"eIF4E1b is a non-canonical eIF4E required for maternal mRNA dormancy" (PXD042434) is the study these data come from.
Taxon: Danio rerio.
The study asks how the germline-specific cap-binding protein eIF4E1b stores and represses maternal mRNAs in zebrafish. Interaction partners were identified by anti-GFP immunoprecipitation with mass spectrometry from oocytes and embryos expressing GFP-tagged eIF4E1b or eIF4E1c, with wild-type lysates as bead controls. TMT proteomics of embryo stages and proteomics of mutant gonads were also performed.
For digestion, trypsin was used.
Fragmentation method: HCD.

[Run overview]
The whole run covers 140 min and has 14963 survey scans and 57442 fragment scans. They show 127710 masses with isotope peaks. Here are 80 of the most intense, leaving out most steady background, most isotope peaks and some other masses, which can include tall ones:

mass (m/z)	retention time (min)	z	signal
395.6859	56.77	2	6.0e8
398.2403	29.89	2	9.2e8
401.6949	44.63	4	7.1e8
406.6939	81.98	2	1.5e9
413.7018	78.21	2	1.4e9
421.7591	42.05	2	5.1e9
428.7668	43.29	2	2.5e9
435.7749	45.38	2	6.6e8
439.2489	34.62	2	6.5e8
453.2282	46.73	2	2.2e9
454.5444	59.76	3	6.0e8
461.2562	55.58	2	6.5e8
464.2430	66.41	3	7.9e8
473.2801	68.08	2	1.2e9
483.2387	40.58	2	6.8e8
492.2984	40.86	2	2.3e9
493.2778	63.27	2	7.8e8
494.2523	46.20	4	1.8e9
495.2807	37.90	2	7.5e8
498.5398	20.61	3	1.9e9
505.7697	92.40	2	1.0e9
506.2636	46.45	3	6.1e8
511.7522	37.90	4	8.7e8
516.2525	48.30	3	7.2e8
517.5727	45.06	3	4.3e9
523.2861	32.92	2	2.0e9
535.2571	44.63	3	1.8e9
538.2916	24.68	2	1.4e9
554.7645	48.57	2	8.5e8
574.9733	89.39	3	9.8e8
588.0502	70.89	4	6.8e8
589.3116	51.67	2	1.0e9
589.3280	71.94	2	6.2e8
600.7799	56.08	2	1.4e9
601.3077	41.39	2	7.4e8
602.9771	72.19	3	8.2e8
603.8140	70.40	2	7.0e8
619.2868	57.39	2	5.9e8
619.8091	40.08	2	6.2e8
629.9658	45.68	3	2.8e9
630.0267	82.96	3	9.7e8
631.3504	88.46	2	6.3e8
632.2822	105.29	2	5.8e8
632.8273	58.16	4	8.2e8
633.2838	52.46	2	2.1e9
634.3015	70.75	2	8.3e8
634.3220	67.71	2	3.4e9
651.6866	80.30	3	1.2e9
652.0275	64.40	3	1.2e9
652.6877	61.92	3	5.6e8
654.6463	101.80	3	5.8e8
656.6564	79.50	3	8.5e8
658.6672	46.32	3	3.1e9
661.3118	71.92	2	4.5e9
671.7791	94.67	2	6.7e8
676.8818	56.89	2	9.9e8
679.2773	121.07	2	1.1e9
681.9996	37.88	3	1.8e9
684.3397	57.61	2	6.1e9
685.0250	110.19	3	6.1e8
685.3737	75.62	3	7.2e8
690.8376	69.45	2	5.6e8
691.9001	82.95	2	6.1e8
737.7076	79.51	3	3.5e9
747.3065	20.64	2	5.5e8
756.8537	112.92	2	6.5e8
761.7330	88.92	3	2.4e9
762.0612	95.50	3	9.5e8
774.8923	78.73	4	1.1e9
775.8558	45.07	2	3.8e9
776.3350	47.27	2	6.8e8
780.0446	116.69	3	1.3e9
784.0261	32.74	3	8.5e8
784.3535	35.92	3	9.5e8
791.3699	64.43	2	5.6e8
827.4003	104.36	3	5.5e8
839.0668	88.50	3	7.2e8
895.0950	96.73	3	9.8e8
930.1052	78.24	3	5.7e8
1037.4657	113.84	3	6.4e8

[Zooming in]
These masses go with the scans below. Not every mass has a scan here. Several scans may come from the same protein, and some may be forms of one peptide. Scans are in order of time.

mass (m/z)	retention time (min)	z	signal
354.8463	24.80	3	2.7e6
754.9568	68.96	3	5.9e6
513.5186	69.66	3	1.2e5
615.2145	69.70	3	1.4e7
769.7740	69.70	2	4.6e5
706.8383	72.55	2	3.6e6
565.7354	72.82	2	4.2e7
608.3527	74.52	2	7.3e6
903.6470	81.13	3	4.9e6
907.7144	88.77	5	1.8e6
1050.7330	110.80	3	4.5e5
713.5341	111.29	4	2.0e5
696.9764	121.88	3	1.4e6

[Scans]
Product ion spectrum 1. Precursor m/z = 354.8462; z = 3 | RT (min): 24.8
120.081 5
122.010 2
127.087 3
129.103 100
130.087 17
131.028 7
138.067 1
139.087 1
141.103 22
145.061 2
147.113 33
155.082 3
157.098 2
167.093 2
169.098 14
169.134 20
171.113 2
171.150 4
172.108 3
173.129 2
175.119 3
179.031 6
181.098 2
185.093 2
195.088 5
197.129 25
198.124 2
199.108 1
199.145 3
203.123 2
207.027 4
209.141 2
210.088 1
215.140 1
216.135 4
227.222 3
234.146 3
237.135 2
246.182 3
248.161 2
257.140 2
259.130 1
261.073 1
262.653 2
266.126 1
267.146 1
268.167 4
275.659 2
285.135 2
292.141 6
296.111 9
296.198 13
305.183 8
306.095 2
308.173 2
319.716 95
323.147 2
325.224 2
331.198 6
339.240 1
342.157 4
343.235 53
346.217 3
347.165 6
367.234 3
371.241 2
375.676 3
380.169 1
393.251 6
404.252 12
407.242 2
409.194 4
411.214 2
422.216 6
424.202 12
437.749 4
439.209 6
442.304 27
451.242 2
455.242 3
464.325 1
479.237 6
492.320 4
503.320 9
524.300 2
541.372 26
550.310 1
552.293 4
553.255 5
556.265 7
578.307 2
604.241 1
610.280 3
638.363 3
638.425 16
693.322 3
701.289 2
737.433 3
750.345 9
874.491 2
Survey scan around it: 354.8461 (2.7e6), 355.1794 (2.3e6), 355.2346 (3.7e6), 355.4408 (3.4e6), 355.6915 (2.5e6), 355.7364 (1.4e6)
Possible peptides:
- SKPGHFLC[+45.9877]K (fairly confident, 90%)
Source protein: Uncharacterized protein si:dkey-88l16.3 isoform X1 (si:dkey-88l16.3, A0AC58GLH5)
Assigned peaks: 129.103 [y1-H2O] | 147.113 [y1] | 130.087 [y1-NH3] | 424.202 [y7^2] | 750.345 [y6] | 296.111 [y2] | 556.265 [y4] | 347.165 [y5^2] | 120.081 [Imm-F] | 409.194 [y3] | 216.135 [b2] | 375.676 [y6^2] | 693.322 [y5] | 198.124 [b2-H2O] | 157.098 [b3^2] | 199.108 [b2-NH3]

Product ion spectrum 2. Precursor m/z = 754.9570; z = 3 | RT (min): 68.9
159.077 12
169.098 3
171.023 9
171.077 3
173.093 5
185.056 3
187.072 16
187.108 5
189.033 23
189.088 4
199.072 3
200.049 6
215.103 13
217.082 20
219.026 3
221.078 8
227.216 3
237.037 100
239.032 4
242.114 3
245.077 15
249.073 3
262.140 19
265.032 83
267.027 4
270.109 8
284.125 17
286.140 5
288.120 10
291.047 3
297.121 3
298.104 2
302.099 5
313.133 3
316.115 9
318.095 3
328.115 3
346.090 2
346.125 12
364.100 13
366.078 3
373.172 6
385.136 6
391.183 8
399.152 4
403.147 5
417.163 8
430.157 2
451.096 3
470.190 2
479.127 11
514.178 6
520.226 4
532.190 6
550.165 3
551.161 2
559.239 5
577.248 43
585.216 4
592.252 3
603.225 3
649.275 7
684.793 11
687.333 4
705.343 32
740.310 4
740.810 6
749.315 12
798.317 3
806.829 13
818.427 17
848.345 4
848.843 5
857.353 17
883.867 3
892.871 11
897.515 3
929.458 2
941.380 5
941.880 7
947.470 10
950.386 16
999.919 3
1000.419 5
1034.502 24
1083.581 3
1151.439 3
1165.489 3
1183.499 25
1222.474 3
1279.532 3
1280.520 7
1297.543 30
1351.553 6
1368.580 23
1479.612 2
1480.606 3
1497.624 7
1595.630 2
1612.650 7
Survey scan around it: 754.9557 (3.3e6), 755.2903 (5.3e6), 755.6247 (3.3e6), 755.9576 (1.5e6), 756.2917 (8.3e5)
Possible peptides:
- DC[+45.9877]VDATDEANC[+45.9877]SEIKGEEDK (fairly confident, 90%)
Source protein: Uncharacterized protein si:dkey-88l16.3 isoform X1 (si:dkey-88l16.3, A0AC58GLH5)
Assigned peaks: 237.037 [a2] | 265.032 [b2] | 577.248 [y5] | 705.343 [y6] | 1297.543 [y11] | 1183.499 [y10] | 1034.502 [y9] | 1368.580 [y12] | 217.082 [int. TD] | 262.140 [y2] | 818.427 [y7] | 857.353 [y15^2] | 950.386 [y17^2] | 187.072 [int. DA] | 245.077 [int. DE] | 215.103 [int. VD] | 806.829 [y14^2] | 364.100 [b3] | 159.077 [int. DA-CO] | 749.315 [y13^2] | 346.125 [int. TDE] | 892.871 [y16^2] | 684.793 [y12^2] | 479.127 [b4] | 947.470 [y8] | 288.120 [int. DAT] | 316.115 [int. DEA] | 270.109 [int. DAT-H2O] | 417.163 [int. ATDE] | 391.183 [y3] | 221.078 [int. C[+45.9877]V-CO] | 1612.650 [y14] | 649.275 [y11^2] | 1280.520 [y11-NH3] | 1497.624 [y13] | 941.880 [y17-NH3^2] | 740.810 [y13-H2O^2 isotope] | 1351.553 [y12-NH3] | 373.172 [y3-H2O] | 187.108 [int. VD-CO] | 173.093 [int. AT] | 941.380 [y17-H2O^2] | 403.147 [int. DATD] | 1000.419 [y18^2 isotope] | 286.140 [int. VDA] | 559.239 [y5-H2O] | 848.843 [y15-NH3^2] | 740.310 [y13-H2O^2] | 687.333 [y6-H2O] | 520.226 [y4] | 189.088 [int. TD-CO] | 848.345 [y15-H2O^2] | 883.867 [y16-H2O^2] | 999.919 [y18^2] | 328.115 [int. TDE-H2O] | 199.072 [int. TD-H2O] | 592.252 [y10^2] | 1279.532 [y11-H2O] | 249.073 [int. C[+45.9877]V] | 1480.606 [y13-NH3] | 798.317 [y14-NH3^2] | 1165.489 [y10-H2O] | 366.078 [int. C[+45.9877]SE] | 550.165 [b5] | 1479.612 [y13-H2O] | 430.157 [int. DEAN] | 929.458 [y8-H2O] | 1595.630 [y14-NH3] | 346.090 [b3-H2O] | 298.104 [int. DEA-H2O]

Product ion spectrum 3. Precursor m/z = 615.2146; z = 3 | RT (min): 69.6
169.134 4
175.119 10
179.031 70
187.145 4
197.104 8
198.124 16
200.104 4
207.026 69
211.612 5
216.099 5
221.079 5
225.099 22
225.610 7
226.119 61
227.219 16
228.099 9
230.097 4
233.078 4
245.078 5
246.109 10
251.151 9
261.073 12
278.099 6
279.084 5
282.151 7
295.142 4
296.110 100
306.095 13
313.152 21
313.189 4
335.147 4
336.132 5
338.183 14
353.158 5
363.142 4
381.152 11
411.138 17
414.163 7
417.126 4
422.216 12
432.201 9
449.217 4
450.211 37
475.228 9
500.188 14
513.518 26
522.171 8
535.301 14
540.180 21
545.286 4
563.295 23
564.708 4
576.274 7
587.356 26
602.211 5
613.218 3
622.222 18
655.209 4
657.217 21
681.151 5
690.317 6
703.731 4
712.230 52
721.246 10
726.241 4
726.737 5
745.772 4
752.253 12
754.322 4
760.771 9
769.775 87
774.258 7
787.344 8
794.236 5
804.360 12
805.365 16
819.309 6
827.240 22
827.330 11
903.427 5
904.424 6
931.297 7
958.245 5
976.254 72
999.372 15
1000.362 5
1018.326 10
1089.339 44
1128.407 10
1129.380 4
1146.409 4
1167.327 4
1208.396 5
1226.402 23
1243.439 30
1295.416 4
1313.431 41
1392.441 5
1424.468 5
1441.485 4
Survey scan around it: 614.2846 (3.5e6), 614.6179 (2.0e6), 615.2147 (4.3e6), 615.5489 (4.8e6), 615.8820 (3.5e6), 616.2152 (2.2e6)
Possible peptides:
- GC[+45.9877]VPQSHLC[+45.9877]DGDEDC[+45.9877]K (fairly confident, 90%)
Source protein: Uncharacterized protein si:dkey-88l16.3 isoform X1 (si:dkey-88l16.3, A0AC58GLH5)
Assigned peaks: 296.110 [y2] | 769.775 [y13^2] | 976.254 [y8] | 179.031 [a2] | 207.026 [b2] | 226.119 [int. PQ] | 712.230 [y6] | 1089.339 [y9] | 1313.431 [y11] | 450.211 [int. PQSH] | 513.518 [y13^3] | 563.295 [int. PQSHL] | 1226.402 [y10] | 225.099 [int. SH] | 540.180 [y4] | 313.152 [int. PQS] | 657.217 [y11^2] | 411.138 [y3] | 198.124 [int. PQ-CO] | 999.372 [b9-H2O] | 500.188 [b9-H2O^2] | 338.183 [int. SHL] | 306.095 [b3] | 721.246 [y12^2] | 760.771 [y13-H2O^2] | 251.151 [int. HL] | 197.104 [int. SH-CO] | 522.171 [y4-H2O] | 278.099 [a3] | 819.309 [y14^2] | 958.245 [y8-H2O] | 1424.468 [y12-NH3] | 245.078 [int. DE] | 279.084 [y2-NH3] | 216.099 [int. QS] | 1208.396 [y10-H2O] | 353.158 [int. QSH] | 1000.362 [b9-NH3] | 335.147 [int. QSH-H2O] | 1295.416 [y11-H2O] | 655.209 [y5] | 295.142 [int. PQS-H2O] | 1441.485 [y12] | 417.126 [int. DGDE]

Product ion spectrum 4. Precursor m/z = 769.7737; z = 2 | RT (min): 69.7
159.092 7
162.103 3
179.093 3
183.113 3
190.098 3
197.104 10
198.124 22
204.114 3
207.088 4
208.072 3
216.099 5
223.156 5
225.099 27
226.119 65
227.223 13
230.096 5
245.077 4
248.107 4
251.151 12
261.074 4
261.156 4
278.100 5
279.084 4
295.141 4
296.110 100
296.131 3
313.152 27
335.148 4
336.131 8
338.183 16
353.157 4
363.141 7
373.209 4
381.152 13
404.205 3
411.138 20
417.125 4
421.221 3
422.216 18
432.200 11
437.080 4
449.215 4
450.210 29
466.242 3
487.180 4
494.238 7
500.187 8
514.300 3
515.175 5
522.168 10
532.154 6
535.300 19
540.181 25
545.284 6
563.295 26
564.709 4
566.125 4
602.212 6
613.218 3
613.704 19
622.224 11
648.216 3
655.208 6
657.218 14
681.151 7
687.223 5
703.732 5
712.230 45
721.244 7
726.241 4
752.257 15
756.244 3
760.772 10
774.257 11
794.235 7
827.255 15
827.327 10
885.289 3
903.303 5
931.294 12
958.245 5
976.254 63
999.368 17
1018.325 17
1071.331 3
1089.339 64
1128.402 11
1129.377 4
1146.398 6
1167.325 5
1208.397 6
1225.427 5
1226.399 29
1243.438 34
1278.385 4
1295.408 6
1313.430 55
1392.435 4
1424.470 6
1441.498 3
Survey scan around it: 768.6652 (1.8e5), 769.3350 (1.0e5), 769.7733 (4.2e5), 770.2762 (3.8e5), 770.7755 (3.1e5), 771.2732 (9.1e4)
Relative to scan 3, this peptide measures about 305.09 Da lighter. The two peak together, so the shorter may have broken off the longer in the ion source. Recurring here: that scan's y6, y8, y9, y10, y11, y11^2, y12 and y12^2.
Possible peptides:
- PQSHLC[+45.9877]DGDEDC[+45.9877]K (fairly confident, 90%)
Source protein: Uncharacterized protein si:dkey-88l16.3 isoform X1 (si:dkey-88l16.3, A0AC58GLH5)
Assigned peaks: 296.110 [y2] | 226.119 [b2] | 1089.339 [y9] | 976.254 [y8] | 1313.430 [y11] | 712.230 [y6] | 1243.438 [b11] | 1226.399 [y10] | 450.210 [b4] | 225.099 [int. SH] | 313.152 [b3] | 563.295 [b5] | 540.181 [y4] | 198.124 [a2] | 411.138 [y3] | 613.704 [y10^2] | 535.300 [a5] | 422.216 [a4] | 999.368 [b9] | 338.183 [int. SHL] | 827.255 [y7] | 657.218 [y11^2] | 251.151 [int. HL] | 432.200 [b4-H2O] | 622.224 [b11^2] | 1128.402 [b10] | 197.104 [int. SH-CO] | 760.772 [precursor-H2O^2] | 827.327 [b7] | 522.168 [y4-H2O] | 500.187 [b9^2] | 721.244 [y12^2] | 1424.470 [y12-NH3] | 1295.408 [y11-H2O] | 655.208 [y5] | 545.284 [b5-H2O] | 1208.397 [y10-H2O] | 958.245 [y8-H2O] | 515.175 [int. HLC[+45.9877]D] | 223.156 [int. HL-CO] | 1225.427 [b11-H2O] | 278.100 [y2-H2O] | 216.099 [int. QS] | 417.125 [int. DGDE] | 279.084 [y2-NH3] | 245.077 [int. DE] | 1392.435 [b12] | 295.141 [b3-H2O] | 335.148 [int. QSH-H2O] | 487.180 [int. SHLC[+45.9877]] | 353.157 [int. QSH] | 437.080 [int. C[+45.9877]DGD] | 564.709 [b10^2] | 207.088 [int. SH-H2O] | 1441.498 [y12] | 466.242 [int. QSHL] | 648.216 [y11-H2O^2] | 613.218 [b11-H2O^2] | 1071.331 [y9-H2O]

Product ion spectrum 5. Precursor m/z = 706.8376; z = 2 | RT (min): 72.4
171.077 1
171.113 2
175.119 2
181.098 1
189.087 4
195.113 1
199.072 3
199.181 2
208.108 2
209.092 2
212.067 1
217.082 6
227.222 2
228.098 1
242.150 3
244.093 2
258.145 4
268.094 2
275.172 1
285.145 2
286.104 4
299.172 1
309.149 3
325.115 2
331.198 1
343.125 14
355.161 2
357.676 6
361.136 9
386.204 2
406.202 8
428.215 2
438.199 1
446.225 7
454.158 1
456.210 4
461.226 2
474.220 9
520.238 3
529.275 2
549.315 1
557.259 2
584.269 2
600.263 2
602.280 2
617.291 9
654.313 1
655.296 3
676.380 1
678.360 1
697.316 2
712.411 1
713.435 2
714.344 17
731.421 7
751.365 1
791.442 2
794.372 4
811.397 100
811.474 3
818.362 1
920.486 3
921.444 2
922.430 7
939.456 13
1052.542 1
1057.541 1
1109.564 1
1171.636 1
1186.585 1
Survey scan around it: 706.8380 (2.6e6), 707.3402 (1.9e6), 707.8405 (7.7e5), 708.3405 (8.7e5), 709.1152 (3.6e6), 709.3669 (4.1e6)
Possible peptides:
- DTSGLQPPPPVC[+45.9877]R (fairly confident, 90%)
Source protein: Uncharacterized protein si:dkey-88l16.3 isoform X1 (si:dkey-88l16.3, A0AC58GLH5)
Assigned peaks: 811.397 [y7] | 714.344 [y6] | 343.125 [b4-H2O] | 939.456 [y8] | 617.291 [y5] | 361.136 [b4] | 474.220 [b5] | 406.202 [y7^2] | 446.225 [a5] | 922.430 [y8-NH3] | 357.676 [y6^2] | 217.082 [b2] | 456.210 [b5-H2O] | 794.372 [y7-NH3] | 286.104 [b3-H2O] | 258.145 [int. SGL] | 189.087 [a2] | 199.072 [b2-H2O] | 242.150 [int. LQ] | 520.238 [y4] | 175.119 [y1] | 600.263 [y5-NH3] | 602.280 [b6] | 697.316 [y6-NH3] | 171.113 [int. GL] | 386.204 [int. SGLQ] | 584.269 [b6-H2O] | 195.113 [int. PP] | 1052.542 [y9] | 1109.564 [y10] | 299.172 [int. GLQ]

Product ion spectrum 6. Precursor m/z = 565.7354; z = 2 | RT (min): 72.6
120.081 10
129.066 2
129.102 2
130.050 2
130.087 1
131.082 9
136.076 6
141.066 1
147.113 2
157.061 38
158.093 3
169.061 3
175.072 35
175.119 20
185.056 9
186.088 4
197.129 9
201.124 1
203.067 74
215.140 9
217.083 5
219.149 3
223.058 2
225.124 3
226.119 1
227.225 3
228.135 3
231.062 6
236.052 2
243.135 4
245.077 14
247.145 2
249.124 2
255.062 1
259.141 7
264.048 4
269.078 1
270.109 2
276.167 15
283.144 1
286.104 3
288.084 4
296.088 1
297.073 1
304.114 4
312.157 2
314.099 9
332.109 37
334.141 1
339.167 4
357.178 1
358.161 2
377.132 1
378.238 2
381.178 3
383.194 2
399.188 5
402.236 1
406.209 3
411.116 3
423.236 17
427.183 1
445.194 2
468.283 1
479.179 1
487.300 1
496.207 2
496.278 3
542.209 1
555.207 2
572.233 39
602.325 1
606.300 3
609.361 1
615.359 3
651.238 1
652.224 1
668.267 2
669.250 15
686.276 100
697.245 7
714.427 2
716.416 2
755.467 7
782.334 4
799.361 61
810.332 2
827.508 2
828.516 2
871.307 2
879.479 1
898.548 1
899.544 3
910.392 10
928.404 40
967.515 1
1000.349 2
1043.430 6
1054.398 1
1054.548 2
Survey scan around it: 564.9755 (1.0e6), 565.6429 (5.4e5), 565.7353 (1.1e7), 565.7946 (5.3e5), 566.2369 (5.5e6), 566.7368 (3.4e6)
Possible peptides:
- SDELNC[+45.9877]FTR (fairly confident, 90%)
Source protein: Uncharacterized protein si:dkey-88l16.3 isoform X1 (si:dkey-88l16.3, A0AC58GLH5)
Assigned peaks: 686.276 [y5] | 203.067 [b2] | 799.361 [y6] | 928.404 [y7] | 572.233 [y4] | 332.109 [b3] | 175.072 [a2] | 175.119 [y1] | 423.236 [y3] | 669.250 [y5-NH3] | 276.167 [y2] | 245.077 [int. DE] | 120.081 [Imm-F] | 910.392 [y7-H2O] | 314.099 [b3-H2O] | 185.056 [b2-H2O] | 215.140 [int. EL-CO] | 259.141 [y2-NH3] | 1043.430 [y8] | 217.083 [int. DE-CO] | 339.167 [int. ELN-H2O] | 304.114 [a3] | 782.334 [y6-NH3] | 264.048 [int. NC[+45.9877]] | 243.135 [int. EL] | 158.093 [y1-NH3] | 406.209 [y3-NH3] | 225.124 [int. EL-H2O] | 411.116 [int. NC[+45.9877]F] | 228.135 [int. LN] | 555.207 [y4-NH3] | 236.052 [int. NC[+45.9877]-CO] | 358.161 [int. DEL] | 249.124 [int. FT] | 445.194 [b4] | 668.267 [y5-H2O] | 377.132 [int. LNC[+45.9877]] | 542.209 [b5-NH3] | 269.078 [int. C[+45.9877]F-CO] | 357.178 [int. ELN] | 427.183 [b4-H2O] | 297.073 [int. C[+45.9877]F]

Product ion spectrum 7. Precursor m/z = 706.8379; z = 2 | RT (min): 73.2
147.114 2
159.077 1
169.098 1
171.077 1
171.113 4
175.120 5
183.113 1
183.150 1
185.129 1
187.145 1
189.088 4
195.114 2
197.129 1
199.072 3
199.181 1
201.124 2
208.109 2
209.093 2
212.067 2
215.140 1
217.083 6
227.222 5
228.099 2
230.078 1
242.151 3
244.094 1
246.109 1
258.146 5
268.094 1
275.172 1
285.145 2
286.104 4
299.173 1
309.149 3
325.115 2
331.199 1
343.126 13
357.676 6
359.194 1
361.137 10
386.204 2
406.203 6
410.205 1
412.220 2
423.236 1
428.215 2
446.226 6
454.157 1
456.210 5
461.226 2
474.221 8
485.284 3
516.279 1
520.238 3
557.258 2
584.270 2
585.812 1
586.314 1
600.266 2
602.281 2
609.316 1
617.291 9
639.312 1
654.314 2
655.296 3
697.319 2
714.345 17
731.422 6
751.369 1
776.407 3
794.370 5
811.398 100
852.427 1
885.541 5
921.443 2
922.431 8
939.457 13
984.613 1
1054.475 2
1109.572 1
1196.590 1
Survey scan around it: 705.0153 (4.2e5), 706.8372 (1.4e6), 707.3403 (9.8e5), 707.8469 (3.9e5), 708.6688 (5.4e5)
Same precursor as scan 5. Shared peaks include scan 5's y4, y5, y6, y6^2, y7, y7^2, y8 and y10.
Possible peptides:
- DTSGLQPPPPVC[+45.9877]R (fairly confident, 90%)
Source protein: Uncharacterized protein si:dkey-88l16.3 isoform X1 (si:dkey-88l16.3, A0AC58GLH5)
Assigned peaks: 811.398 [y7] | 714.345 [y6] | 939.457 [y8] | 343.126 [b4-H2O] | 361.137 [b4] | 617.291 [y5] | 474.221 [b5] | 922.431 [y8-NH3] | 357.676 [y6^2] | 406.203 [y7^2] | 446.226 [a5] | 217.083 [b2] | 794.370 [y7-NH3] | 456.210 [b5-H2O] | 175.120 [y1] | 286.104 [b3-H2O] | 171.113 [int. GL] | 189.088 [a2] | 199.072 [b2-H2O] | 520.238 [y4] | 242.151 [int. LQ] | 600.266 [y5-NH3] | 697.319 [y6-NH3] | 602.281 [b6] | 584.270 [b6-H2O] | 228.099 [int. TSG-H2O] | 386.204 [int. SGLQ] | 195.114 [int. PP] | 1109.572 [y10] | 197.129 [int. PV] | 1196.590 [y11] | 246.109 [int. TSG] | 299.173 [int. GLQ]
Looks chimeric with: SAVTAVPSVGVSLVK, 2+, precursor 707.42. Ions: 147.114 [y1] | 159.077 [b2] | 258.146 [b3] | 359.194 [b4] | 885.541 [y9] | 984.613 [y10]

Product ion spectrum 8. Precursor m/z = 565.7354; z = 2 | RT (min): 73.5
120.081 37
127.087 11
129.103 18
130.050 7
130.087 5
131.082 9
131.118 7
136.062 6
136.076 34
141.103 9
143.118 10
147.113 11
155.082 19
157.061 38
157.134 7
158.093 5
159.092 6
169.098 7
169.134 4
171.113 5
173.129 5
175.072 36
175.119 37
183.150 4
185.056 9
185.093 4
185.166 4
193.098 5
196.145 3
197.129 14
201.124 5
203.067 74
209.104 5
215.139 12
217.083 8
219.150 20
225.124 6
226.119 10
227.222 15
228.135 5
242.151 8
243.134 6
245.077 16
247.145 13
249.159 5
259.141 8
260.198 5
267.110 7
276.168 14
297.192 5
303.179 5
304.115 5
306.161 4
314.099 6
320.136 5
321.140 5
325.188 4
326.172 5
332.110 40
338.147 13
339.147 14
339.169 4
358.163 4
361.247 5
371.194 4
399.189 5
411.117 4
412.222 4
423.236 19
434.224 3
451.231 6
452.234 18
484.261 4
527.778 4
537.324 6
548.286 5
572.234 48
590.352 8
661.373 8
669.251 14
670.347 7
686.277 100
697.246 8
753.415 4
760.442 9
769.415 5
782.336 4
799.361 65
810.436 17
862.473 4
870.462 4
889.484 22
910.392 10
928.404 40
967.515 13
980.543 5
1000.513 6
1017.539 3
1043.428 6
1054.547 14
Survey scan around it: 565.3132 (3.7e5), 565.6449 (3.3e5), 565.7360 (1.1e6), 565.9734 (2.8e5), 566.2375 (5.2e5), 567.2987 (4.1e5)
The same precursor as scan 6. Shared peaks include that scan's y1, y2, y3, y4, y5, y6, y7 and y8.
Possible peptides:
- SDELNC[+45.9877]FTR (fairly confident, 90%)
Source protein: Uncharacterized protein si:dkey-88l16.3 isoform X1 (si:dkey-88l16.3, A0AC58GLH5)
Assigned peaks: 686.277 [y5] | 203.067 [b2] | 799.361 [y6] | 572.234 [y4] | 332.110 [b3] | 928.404 [y7] | 120.081 [Imm-F] | 175.119 [y1] | 175.072 [a2] | 423.236 [y3] | 245.077 [int. DE] | 276.168 [y2] | 669.251 [y5-NH3] | 215.139 [int. EL-CO] | 910.392 [y7-H2O] | 185.056 [b2-H2O] | 217.083 [int. DE-CO] | 259.141 [y2-NH3] | 314.099 [b3-H2O] | 225.124 [int. EL-H2O] | 243.134 [int. EL] | 1043.428 [y8] | 158.093 [y1-NH3] | 228.135 [int. LN] | 304.115 [a3] | 411.117 [int. NC[+45.9877]F] | 782.336 [y6-NH3] | 358.163 [int. DEL]

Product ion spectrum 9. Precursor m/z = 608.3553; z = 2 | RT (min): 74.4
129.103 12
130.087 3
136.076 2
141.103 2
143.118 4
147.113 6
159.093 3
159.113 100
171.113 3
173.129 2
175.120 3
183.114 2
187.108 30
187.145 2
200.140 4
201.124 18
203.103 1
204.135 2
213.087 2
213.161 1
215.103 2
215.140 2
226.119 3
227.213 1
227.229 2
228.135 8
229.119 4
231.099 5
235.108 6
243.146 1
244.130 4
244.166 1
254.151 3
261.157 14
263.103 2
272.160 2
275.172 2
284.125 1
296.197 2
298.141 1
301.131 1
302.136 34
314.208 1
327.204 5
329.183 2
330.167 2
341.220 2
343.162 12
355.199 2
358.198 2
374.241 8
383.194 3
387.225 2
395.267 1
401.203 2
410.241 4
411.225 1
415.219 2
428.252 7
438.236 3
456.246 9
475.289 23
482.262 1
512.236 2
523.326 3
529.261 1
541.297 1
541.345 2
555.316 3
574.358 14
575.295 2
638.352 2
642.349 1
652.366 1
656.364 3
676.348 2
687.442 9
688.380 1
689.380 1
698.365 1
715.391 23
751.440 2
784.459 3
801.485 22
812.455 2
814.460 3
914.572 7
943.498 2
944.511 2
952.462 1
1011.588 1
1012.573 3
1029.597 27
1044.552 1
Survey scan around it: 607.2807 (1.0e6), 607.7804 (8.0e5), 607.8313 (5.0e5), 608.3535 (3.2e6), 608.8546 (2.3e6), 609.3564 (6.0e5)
Possible peptides:
- SVDINLVTLNK (fairly confident, 90%)
Source protein: Uncharacterized protein si:dkey-88l16.3 isoform X1 (si:dkey-88l16.3, A0AC58GLH5)
Assigned peaks: 159.113 [a2] | 302.136 [b3] | 187.108 [b2] | 1029.597 [y9] | 475.289 [y4] | 801.485 [y7] | 201.124 [int. VT] | 574.358 [y5] | 261.157 [y2] | 129.103 [y1-H2O] | 343.162 [int. DIN] | 456.246 [int. DINL] | 687.442 [y6] | 228.135 [int. IN] | 374.241 [y3] | 914.572 [y8] | 428.252 [int. NLVT] | 147.113 [y1] | 327.204 [int. NLV] | 229.119 [int. DI] | 200.140 [int. IN-CO] | 244.130 [y2-NH3] | 784.459 [y7-NH3] | 1012.573 [y9-NH3] | 130.087 [y1-NH3] | 341.220 [int. INL] | 387.225 [a4] | 512.236 [b5-NH3] | 215.140 [int. TL] | 296.197 [int. LVT-H2O] | 215.103 [int. VD] | 183.114 [int. VT-H2O] | 187.145 [int. TL-CO] | 329.183 [int. TLN] | 173.129 [int. VT-CO] | 415.219 [b4] | 529.261 [b5] | 642.349 [b6] | 243.146 [y2-H2O] | 213.161 [int. LV] | 1011.588 [y9-H2O] | 314.208 [int. LVT] | 284.125 [b3-H2O]

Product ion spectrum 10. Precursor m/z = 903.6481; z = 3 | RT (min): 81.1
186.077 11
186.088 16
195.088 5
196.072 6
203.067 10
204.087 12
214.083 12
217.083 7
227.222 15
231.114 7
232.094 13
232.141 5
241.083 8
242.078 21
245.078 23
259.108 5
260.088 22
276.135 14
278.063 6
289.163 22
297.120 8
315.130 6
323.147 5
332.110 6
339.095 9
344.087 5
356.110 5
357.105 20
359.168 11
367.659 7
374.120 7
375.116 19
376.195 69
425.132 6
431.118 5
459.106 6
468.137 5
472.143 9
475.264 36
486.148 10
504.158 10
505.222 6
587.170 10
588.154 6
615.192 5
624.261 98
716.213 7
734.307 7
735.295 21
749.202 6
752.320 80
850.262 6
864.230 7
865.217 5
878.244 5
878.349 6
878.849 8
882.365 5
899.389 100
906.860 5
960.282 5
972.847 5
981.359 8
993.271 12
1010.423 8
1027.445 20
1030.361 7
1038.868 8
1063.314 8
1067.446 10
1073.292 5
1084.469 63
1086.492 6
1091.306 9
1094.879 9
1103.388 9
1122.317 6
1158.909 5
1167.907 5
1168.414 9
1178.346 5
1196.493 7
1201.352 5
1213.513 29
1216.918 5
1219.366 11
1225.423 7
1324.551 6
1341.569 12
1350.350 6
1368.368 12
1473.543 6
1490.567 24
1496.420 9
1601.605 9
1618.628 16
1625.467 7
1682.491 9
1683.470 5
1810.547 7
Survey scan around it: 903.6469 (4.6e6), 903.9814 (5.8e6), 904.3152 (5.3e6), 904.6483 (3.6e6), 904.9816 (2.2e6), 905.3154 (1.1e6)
Possible peptides:
- DGSDEEDC[+45.9877]GHQC[+45.9877]QEGQFQC[+45.9877]VSGGR (fairly confident, 90%)
Source protein: Uncharacterized protein si:dkey-88l16.3 isoform X1 (si:dkey-88l16.3, A0AC58GLH5)
Assigned peaks: 899.389 [y8] | 624.261 [y6] | 752.320 [y7] | 376.195 [y4] | 1084.469 [y10] | 475.264 [y5] | 1213.513 [y11] | 1490.567 [y13] | 245.078 [int. DE] | 289.163 [y3] | 260.088 [b3] | 735.295 [y7-NH3] | 242.078 [b3-H2O] | 1027.445 [y9] | 357.105 [b4-H2O] | 375.116 [b4] | 186.088 [int. GQ] | 1618.628 [y14] | 276.135 [int. QF] | 232.094 [a3] | 1341.569 [y12] | 1368.368 [b12] | 359.168 [y4-NH3] | 1219.366 [b11] | 1067.446 [y10-NH3] | 203.067 [int. SD] | 486.148 [b5-H2O] | 504.158 [b5] | 1091.306 [b10] | 1601.605 [y14-NH3] | 472.143 [int. C[+45.9877]GHQ] | 1496.420 [b13] | 1682.491 [b15] | 1168.414 [y20^2 isotope] | 1094.879 [y19-NH3^2] | 1103.388 [y19^2] | 1038.868 [y18^2] | 297.120 [int. QEG-H2O] | 1063.314 [a10] | 981.359 [y17^2] | 878.849 [y15^2 isotope] | 1010.423 [y9-NH3] | 374.120 [int. DEE] | 1030.361 [y18-NH3^2] | 1810.547 [b16] | 1625.467 [b14] | 1196.493 [y11-NH3] | 367.659 [y7-H2O^2] | 734.307 [y7-H2O] | 217.083 [int. DE-CO] | 1225.423 [y21^2] | 278.063 [int. QC[+45.9877]] | 1473.543 [y13-NH3] | 332.110 [int. SDE] | 315.130 [int. QEG] | 1324.551 [y12-NH3] | 878.349 [y15^2] | 505.222 [y9-H2O^2] | 425.132 [int. FQC[+45.9877]] | 1350.350 [b12-H2O] | 1201.352 [b11-H2O] | 232.141 [y2] | 882.365 [y8-NH3] | 906.860 [y16^2] | 1073.292 [b10-H2O] | 615.192 [b6-H2O] | 972.847 [y17-NH3^2] | 344.087 [int. C[+45.9877]GH] | 323.147 [int. GHQ] | 195.088 [int. GH] | 356.110 [int. DEE-H2O] | 1216.918 [y21-NH3^2] | 1158.909 [y20-H2O^2] | 1167.907 [y20^2]

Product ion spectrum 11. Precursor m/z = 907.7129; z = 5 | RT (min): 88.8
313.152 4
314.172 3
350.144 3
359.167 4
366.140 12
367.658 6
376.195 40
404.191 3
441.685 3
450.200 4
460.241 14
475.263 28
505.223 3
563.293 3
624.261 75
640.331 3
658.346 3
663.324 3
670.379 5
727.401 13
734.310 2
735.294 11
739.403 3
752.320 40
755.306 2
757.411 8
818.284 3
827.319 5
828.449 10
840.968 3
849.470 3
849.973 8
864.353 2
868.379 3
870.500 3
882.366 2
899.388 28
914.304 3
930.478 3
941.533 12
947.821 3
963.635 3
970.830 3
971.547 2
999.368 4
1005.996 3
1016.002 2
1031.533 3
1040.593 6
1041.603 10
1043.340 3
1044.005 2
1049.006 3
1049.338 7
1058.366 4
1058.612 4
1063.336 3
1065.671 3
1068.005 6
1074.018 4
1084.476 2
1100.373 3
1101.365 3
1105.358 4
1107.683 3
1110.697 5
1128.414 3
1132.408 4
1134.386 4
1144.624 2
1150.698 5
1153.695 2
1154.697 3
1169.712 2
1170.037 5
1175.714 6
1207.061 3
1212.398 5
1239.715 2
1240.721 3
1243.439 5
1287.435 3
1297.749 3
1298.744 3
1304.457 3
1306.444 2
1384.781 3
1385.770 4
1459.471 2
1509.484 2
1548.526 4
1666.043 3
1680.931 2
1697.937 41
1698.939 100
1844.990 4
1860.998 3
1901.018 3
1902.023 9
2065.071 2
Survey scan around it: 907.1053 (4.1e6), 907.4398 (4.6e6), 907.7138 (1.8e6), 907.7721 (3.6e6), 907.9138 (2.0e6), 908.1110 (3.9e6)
Possible peptides:
- GC[+45.9877]VPQSHLC[+45.9877]DGDEDC[+45.9877]KDGSDEEDC[+45.9877]GHQC[+45.9877]QEGQFQC[+45.9877]VSGGR isolated at M+1 (fairly confident, 85%)
Source protein: Uncharacterized protein si:dkey-88l16.3 isoform X1 (si:dkey-88l16.3, A0AC58GLH5)
Assigned peaks: 624.261 [y6] | 376.195 [y4] | 752.320 [y7] | 899.388 [y8] | 475.263 [y5] | 735.294 [y7-NH3] | 367.658 [y7-H2O^2] | 1170.037 [b31^3 isotope] | 1212.398 [b32^3] | 1150.698 [b30^3] | 450.200 [y8^2] | 1548.526 [b14] | 359.167 [y4-NH3] | 1132.408 [b10] | 999.368 [b9-H2O] | 313.152 [int. PQS] | 868.379 [b8] | 563.293 [int. PQSHL] | 1107.683 [b29^3] | 1304.457 [b12] | 1287.435 [b12-NH3] | 505.223 [y9-H2O^2] | 404.191 [int. QFQ] | 441.685 [y8-NH3^2] | 970.830 [b17^2] | 1100.373 [b20^2] | 1084.476 [y10] | 734.310 [y7-H2O] | 882.366 [y8-NH3] | 755.306 [b7] | 1169.712 [b31^3]

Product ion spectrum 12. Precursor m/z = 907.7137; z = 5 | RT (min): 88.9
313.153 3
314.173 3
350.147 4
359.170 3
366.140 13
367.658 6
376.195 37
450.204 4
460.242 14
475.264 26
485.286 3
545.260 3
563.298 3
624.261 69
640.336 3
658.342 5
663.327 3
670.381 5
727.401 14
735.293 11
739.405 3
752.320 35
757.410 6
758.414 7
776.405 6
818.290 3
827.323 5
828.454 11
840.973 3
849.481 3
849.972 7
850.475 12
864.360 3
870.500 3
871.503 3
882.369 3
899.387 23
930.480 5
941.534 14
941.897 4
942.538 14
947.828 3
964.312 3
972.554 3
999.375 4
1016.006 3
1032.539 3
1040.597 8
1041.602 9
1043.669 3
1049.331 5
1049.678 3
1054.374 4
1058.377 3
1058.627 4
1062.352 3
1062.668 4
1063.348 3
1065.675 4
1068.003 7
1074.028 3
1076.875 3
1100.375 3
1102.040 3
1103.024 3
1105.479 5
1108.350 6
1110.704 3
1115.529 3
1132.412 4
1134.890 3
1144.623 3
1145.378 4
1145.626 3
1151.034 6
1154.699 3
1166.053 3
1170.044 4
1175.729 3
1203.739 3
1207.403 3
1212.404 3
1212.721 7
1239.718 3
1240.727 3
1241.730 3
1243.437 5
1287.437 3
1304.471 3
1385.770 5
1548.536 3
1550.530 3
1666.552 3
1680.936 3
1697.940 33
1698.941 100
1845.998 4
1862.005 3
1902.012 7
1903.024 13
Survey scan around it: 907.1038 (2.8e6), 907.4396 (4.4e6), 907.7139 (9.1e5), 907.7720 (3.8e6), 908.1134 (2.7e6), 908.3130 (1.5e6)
Possible peptides:
- GC[+45.9877]VPQSHLC[+45.9877]DGDEDC[+45.9877]KDGSDEEDC[+45.9877]GHQC[+45.9877]QEGQFQC[+45.9877]VSGGR isolated at M+1 (tentative, 60%)
Source protein: Uncharacterized protein si:dkey-88l16.3 isoform X1 (si:dkey-88l16.3, A0AC58GLH5), if the peptide is right
Assigned peaks: 624.261 [y6] | 376.195 [y4] | 752.320 [y7] | 475.264 [y5] | 899.387 [y8] | 735.293 [y7-NH3] | 367.658 [y7-H2O^2] | 450.204 [y8^2] | 1132.412 [b10] | 999.375 [b9-H2O] | 313.153 [int. PQS] | 1212.404 [b32^3] | 359.170 [y4-NH3] | 1548.536 [b14] | 1304.471 [b12] | 882.369 [y8-NH3] | 563.298 [int. PQSHL] | 1100.375 [b20^2] | 1287.437 [b12-NH3]

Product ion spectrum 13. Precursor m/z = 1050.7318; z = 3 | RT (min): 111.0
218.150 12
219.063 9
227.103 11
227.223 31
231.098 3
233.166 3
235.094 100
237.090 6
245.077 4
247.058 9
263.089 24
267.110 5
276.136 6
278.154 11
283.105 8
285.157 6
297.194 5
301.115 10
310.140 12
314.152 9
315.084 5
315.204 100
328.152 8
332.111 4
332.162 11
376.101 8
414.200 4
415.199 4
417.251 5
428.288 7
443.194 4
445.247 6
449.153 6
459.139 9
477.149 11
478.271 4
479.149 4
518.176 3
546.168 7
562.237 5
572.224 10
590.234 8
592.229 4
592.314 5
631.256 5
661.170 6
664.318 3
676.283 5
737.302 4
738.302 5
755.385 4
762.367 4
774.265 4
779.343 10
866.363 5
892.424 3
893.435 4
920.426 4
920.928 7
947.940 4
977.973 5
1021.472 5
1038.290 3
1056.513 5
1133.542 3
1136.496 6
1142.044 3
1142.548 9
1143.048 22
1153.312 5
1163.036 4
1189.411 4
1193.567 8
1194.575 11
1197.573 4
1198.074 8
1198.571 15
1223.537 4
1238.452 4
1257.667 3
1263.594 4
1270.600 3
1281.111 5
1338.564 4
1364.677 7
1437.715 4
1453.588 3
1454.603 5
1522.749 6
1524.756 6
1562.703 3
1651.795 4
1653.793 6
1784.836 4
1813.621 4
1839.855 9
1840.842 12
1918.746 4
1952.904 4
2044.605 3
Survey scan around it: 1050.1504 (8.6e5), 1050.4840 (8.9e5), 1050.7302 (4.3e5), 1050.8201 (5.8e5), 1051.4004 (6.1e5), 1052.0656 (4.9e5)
Possible peptides:
- C[+45.9877]IEGNLVC[+45.9877]DGHSDC[+45.9877]LDDSDELDC[+45.9877]SIPAK (fairly confident, 90%)
Source protein: Uncharacterized protein si:dkey-88l16.3 isoform X1 (si:dkey-88l16.3, A0AC58GLH5)
Assigned peaks: 235.094 [a2] | 315.204 [y3] | 263.089 [b2] | 218.150 [y2] | 301.115 [int. EGN] | 779.343 [y7] | 283.105 [int. EGN-H2O] | 428.288 [y4] | 546.168 [b5-NH3] | 449.153 [b4] | 1136.496 [y10] | 285.157 [int. GNL] | 676.283 [b6] | 297.194 [y3-H2O] | 1021.472 [y9] | 1454.603 [y13 isotope] | 1223.537 [y11] | 414.200 [int. IEGN] | 1338.564 [y12] | 245.077 [b2-H2O] | 332.111 [int. SDE] | 664.318 [y6] | 892.424 [y8] | 1453.588 [y13]

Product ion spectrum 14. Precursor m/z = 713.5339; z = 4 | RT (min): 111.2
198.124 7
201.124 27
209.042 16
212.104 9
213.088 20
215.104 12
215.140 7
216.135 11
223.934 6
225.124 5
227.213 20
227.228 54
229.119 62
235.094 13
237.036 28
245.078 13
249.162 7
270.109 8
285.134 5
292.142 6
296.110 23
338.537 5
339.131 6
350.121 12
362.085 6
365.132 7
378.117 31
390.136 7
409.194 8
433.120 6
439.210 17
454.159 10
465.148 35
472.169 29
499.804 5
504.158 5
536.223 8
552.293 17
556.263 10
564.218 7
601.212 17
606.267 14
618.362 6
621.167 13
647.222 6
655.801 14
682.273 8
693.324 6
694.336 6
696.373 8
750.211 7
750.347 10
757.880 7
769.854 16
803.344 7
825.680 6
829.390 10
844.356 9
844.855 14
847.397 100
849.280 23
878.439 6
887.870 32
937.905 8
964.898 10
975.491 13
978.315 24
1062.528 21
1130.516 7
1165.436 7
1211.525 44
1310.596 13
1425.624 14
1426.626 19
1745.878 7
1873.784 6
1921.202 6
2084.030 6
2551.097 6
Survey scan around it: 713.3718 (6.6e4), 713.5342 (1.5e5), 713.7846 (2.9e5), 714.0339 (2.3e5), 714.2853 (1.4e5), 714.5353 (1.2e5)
Compared with scan 1, the neutral mass is about 1788.59 Da heavier. Shared peaks include scan 1's y2, y3, y4, y5 and y6.
Possible peptides:
- IDC[+45.9877]PDGSDEVSC[+45.9877]IDVC[+45.9877]SKPGHFLC[+45.9877]K (fairly confident, 90%)
Source protein: Uncharacterized protein si:dkey-88l16.3 isoform X1 (si:dkey-88l16.3, A0AC58GLH5)
Assigned peaks: 847.397 [y7] | 229.119 [b2] | 1211.525 [y10] | 465.148 [int. EVSC[+45.9877]] | 887.870 [y15^2] | 378.117 [b3] | 472.169 [int. PDGSD] | 237.036 [int. SC[+45.9877]] | 201.124 [a2] | 978.315 [b9] | 849.280 [b8] | 296.110 [y2] | 1062.528 [y9] | 213.088 [int. PD] | 1426.626 [y12 isotope] | 601.212 [int. PDGSDE] | 552.293 [int. PGHFL] | 439.210 [int. PGHF] | 209.042 [int. SC[+45.9877]-CO] | 769.854 [y13^2] | 844.855 [y14^2 isotope] | 1425.624 [y12] | 655.801 [y11^2] | 606.267 [y10^2] | 1310.596 [y11] | 245.078 [int. DE] | 975.491 [y8] | 350.121 [a3] | 215.104 [int. DV] | 216.135 [int. SK] | 750.347 [y6] | 556.263 [y4] | 844.356 [y14^2] | 409.194 [y3] | 270.109 [int. PDG] | 365.132 [int. C[+45.9877]SK] | 198.124 [int. SK-H2O] | 292.142 [int. PGH] | 362.085 [int. DC[+45.9877]P] | 647.222 [b6] | 693.324 [y5] | 1873.784 [y16] | 285.134 [int. HF]

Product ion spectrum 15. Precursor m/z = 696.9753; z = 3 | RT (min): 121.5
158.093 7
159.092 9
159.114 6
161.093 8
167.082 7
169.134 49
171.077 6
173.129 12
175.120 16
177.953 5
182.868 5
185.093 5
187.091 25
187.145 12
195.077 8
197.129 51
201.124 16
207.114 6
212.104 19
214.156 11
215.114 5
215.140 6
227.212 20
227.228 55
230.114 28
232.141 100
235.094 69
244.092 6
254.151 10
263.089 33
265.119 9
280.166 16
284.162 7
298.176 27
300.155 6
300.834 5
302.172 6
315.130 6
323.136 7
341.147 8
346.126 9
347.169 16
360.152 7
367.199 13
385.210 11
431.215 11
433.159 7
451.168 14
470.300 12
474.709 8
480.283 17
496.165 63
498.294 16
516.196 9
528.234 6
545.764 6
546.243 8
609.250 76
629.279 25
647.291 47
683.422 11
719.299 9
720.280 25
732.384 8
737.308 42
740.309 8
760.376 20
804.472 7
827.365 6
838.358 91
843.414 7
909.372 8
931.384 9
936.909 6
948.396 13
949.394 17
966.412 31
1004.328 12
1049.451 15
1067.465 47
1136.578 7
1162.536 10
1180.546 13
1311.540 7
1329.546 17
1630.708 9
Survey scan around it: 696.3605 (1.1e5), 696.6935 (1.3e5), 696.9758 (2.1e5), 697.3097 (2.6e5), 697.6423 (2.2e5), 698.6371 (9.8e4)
Possible peptides:
- LC[+45.9877]PVTSLC[+45.9877]ITQTQIC[+45.9877]DGR (fairly confident, 90%)
Source protein: Uncharacterized protein si:dkey-88l16.3 isoform X1 (si:dkey-88l16.3, A0AC58GLH5)
Assigned peaks: 232.141 [y2] | 838.358 [y7] | 609.250 [y5] | 235.094 [a2] | 496.165 [y4] | 197.129 [int. PV] | 169.134 [int. PV-CO] | 647.291 [b6] | 1067.465 [y9] | 737.308 [y6] | 263.089 [b2] | 966.412 [y8] | 230.114 [int. TQ] | 298.176 [int. PVT] | 629.279 [b6-H2O] | 720.280 [y6-NH3] | 760.376 [b7] | 212.104 [int. TQ-H2O] | 1329.546 [y11] | 949.394 [y8-NH3] | 201.124 [int. VT] | 280.166 [int. PVT-H2O] | 175.120 [y1] | 347.169 [y3] | 498.294 [int. PVTSL] | 1049.451 [y9-H2O] | 451.168 [int. TSLC[+45.9877]] | 948.396 [y8-H2O] | 1180.546 [y10] | 173.129 [int. VT-CO] | 187.145 [int. IT-CO] | 385.210 [int. PVTS] | 1162.536 [y10-H2O] | 346.126 [int. C[+45.9877]PV] | 719.299 [y6-H2O] | 1630.708 [y14] | 732.384 [a7] | 909.372 [b8] | 474.709 [y8-H2O^2] | 284.162 [int. TSL-H2O] | 158.093 [y1-NH3] | 360.152 [y6-H2O^2] | 1311.540 [y11-H2O] | 302.172 [int. TSL] | 215.140 [int. IT] | 215.114 [y2-NH3]

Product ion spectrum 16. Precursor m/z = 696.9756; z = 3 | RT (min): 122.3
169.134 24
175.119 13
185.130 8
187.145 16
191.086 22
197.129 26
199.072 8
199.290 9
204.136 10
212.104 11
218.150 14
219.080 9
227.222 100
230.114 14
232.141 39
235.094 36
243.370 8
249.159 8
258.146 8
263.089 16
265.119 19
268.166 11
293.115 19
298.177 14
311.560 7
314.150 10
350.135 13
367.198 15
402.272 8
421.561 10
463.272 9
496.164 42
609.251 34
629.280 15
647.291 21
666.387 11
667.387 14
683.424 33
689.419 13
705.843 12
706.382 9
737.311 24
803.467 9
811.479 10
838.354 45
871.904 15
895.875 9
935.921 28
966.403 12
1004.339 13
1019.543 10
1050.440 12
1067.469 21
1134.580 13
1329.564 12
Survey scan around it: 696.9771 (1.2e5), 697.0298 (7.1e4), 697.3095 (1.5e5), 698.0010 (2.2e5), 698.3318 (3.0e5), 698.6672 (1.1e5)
The same precursor as scan 15. The peaks in common include scan 15's y2, y4, y5, y6, y7, y8, y9 and y11.
Possible peptides:
- LC[+45.9877]PVTSLC[+45.9877]ITQTQIC[+45.9877]DGR (fairly confident, 90%)
Source protein: Uncharacterized protein si:dkey-88l16.3 isoform X1 (si:dkey-88l16.3, A0AC58GLH5)
Assigned peaks: 838.354 [y7] | 496.164 [y4] | 232.141 [y2] | 235.094 [a2] | 609.251 [y5] | 737.311 [y6] | 1067.469 [y9] | 647.291 [b6] | 263.089 [b2] | 629.280 [b6-H2O] | 298.177 [int. PVT] | 175.119 [y1] | 966.403 [y8] | 1329.564 [y11] | 1050.440 [y9-NH3]

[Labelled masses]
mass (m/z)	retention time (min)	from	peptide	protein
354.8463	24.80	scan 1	SKPGHFLC[+45.9877]K	si:dkey-88l16.3
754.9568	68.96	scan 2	DC[+45.9877]VDATDEANC[+45.9877]SEIKGEEDK	si:dkey-88l16.3
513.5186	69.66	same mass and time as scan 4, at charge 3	PQSHLC[+45.9877]DGDEDC[+45.9877]K	si:dkey-88l16.3
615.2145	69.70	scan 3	GC[+45.9877]VPQSHLC[+45.9877]DGDEDC[+45.9877]K	si:dkey-88l16.3
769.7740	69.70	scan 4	PQSHLC[+45.9877]DGDEDC[+45.9877]K	si:dkey-88l16.3
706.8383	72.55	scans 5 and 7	DTSGLQPPPPVC[+45.9877]R	si:dkey-88l16.3
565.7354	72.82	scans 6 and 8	SDELNC[+45.9877]FTR	si:dkey-88l16.3
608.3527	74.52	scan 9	SVDINLVTLNK	si:dkey-88l16.3
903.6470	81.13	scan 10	DGSDEEDC[+45.9877]GHQC[+45.9877]QEGQFQC[+45.9877]VSGGR	si:dkey-88l16.3
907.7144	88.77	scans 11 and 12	GC[+45.9877]VPQSHLC[+45.9877]DGDEDC[+45.9877]KDGSDEEDC[+45.9877]GHQC[+45.9877]QEGQFQC[+45.9877]VSGGR isolated at M+1	si:dkey-88l16.3
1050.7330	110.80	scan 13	C[+45.9877]IEGNLVC[+45.9877]DGHSDC[+45.9877]LDDSDELDC[+45.9877]SIPAK	si:dkey-88l16.3
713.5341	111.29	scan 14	IDC[+45.9877]PDGSDEVSC[+45.9877]IDVC[+45.9877]SKPGHFLC[+45.9877]K	si:dkey-88l16.3
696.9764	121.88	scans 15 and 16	LC[+45.9877]PVTSLC[+45.9877]ITQTQIC[+45.9877]DGR	si:dkey-88l16.3

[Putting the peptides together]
- Scans 1, 2, 3, 4, 5, 6, 7, 8, 9, 10, 11, 13, 14, 15 and 16: 12 peptides of Uncharacterized protein si:dkey-88l16.3 isoform X1 (si:dkey-88l16.3, A0AC58GLH5). These scans cover residues 1440-1448, 1489-1499, 1703-1722, 1729-1741, 1746-1788, 1793-1820 and 1841-1880 of its 3896 residues. Scan 12 may belong here too.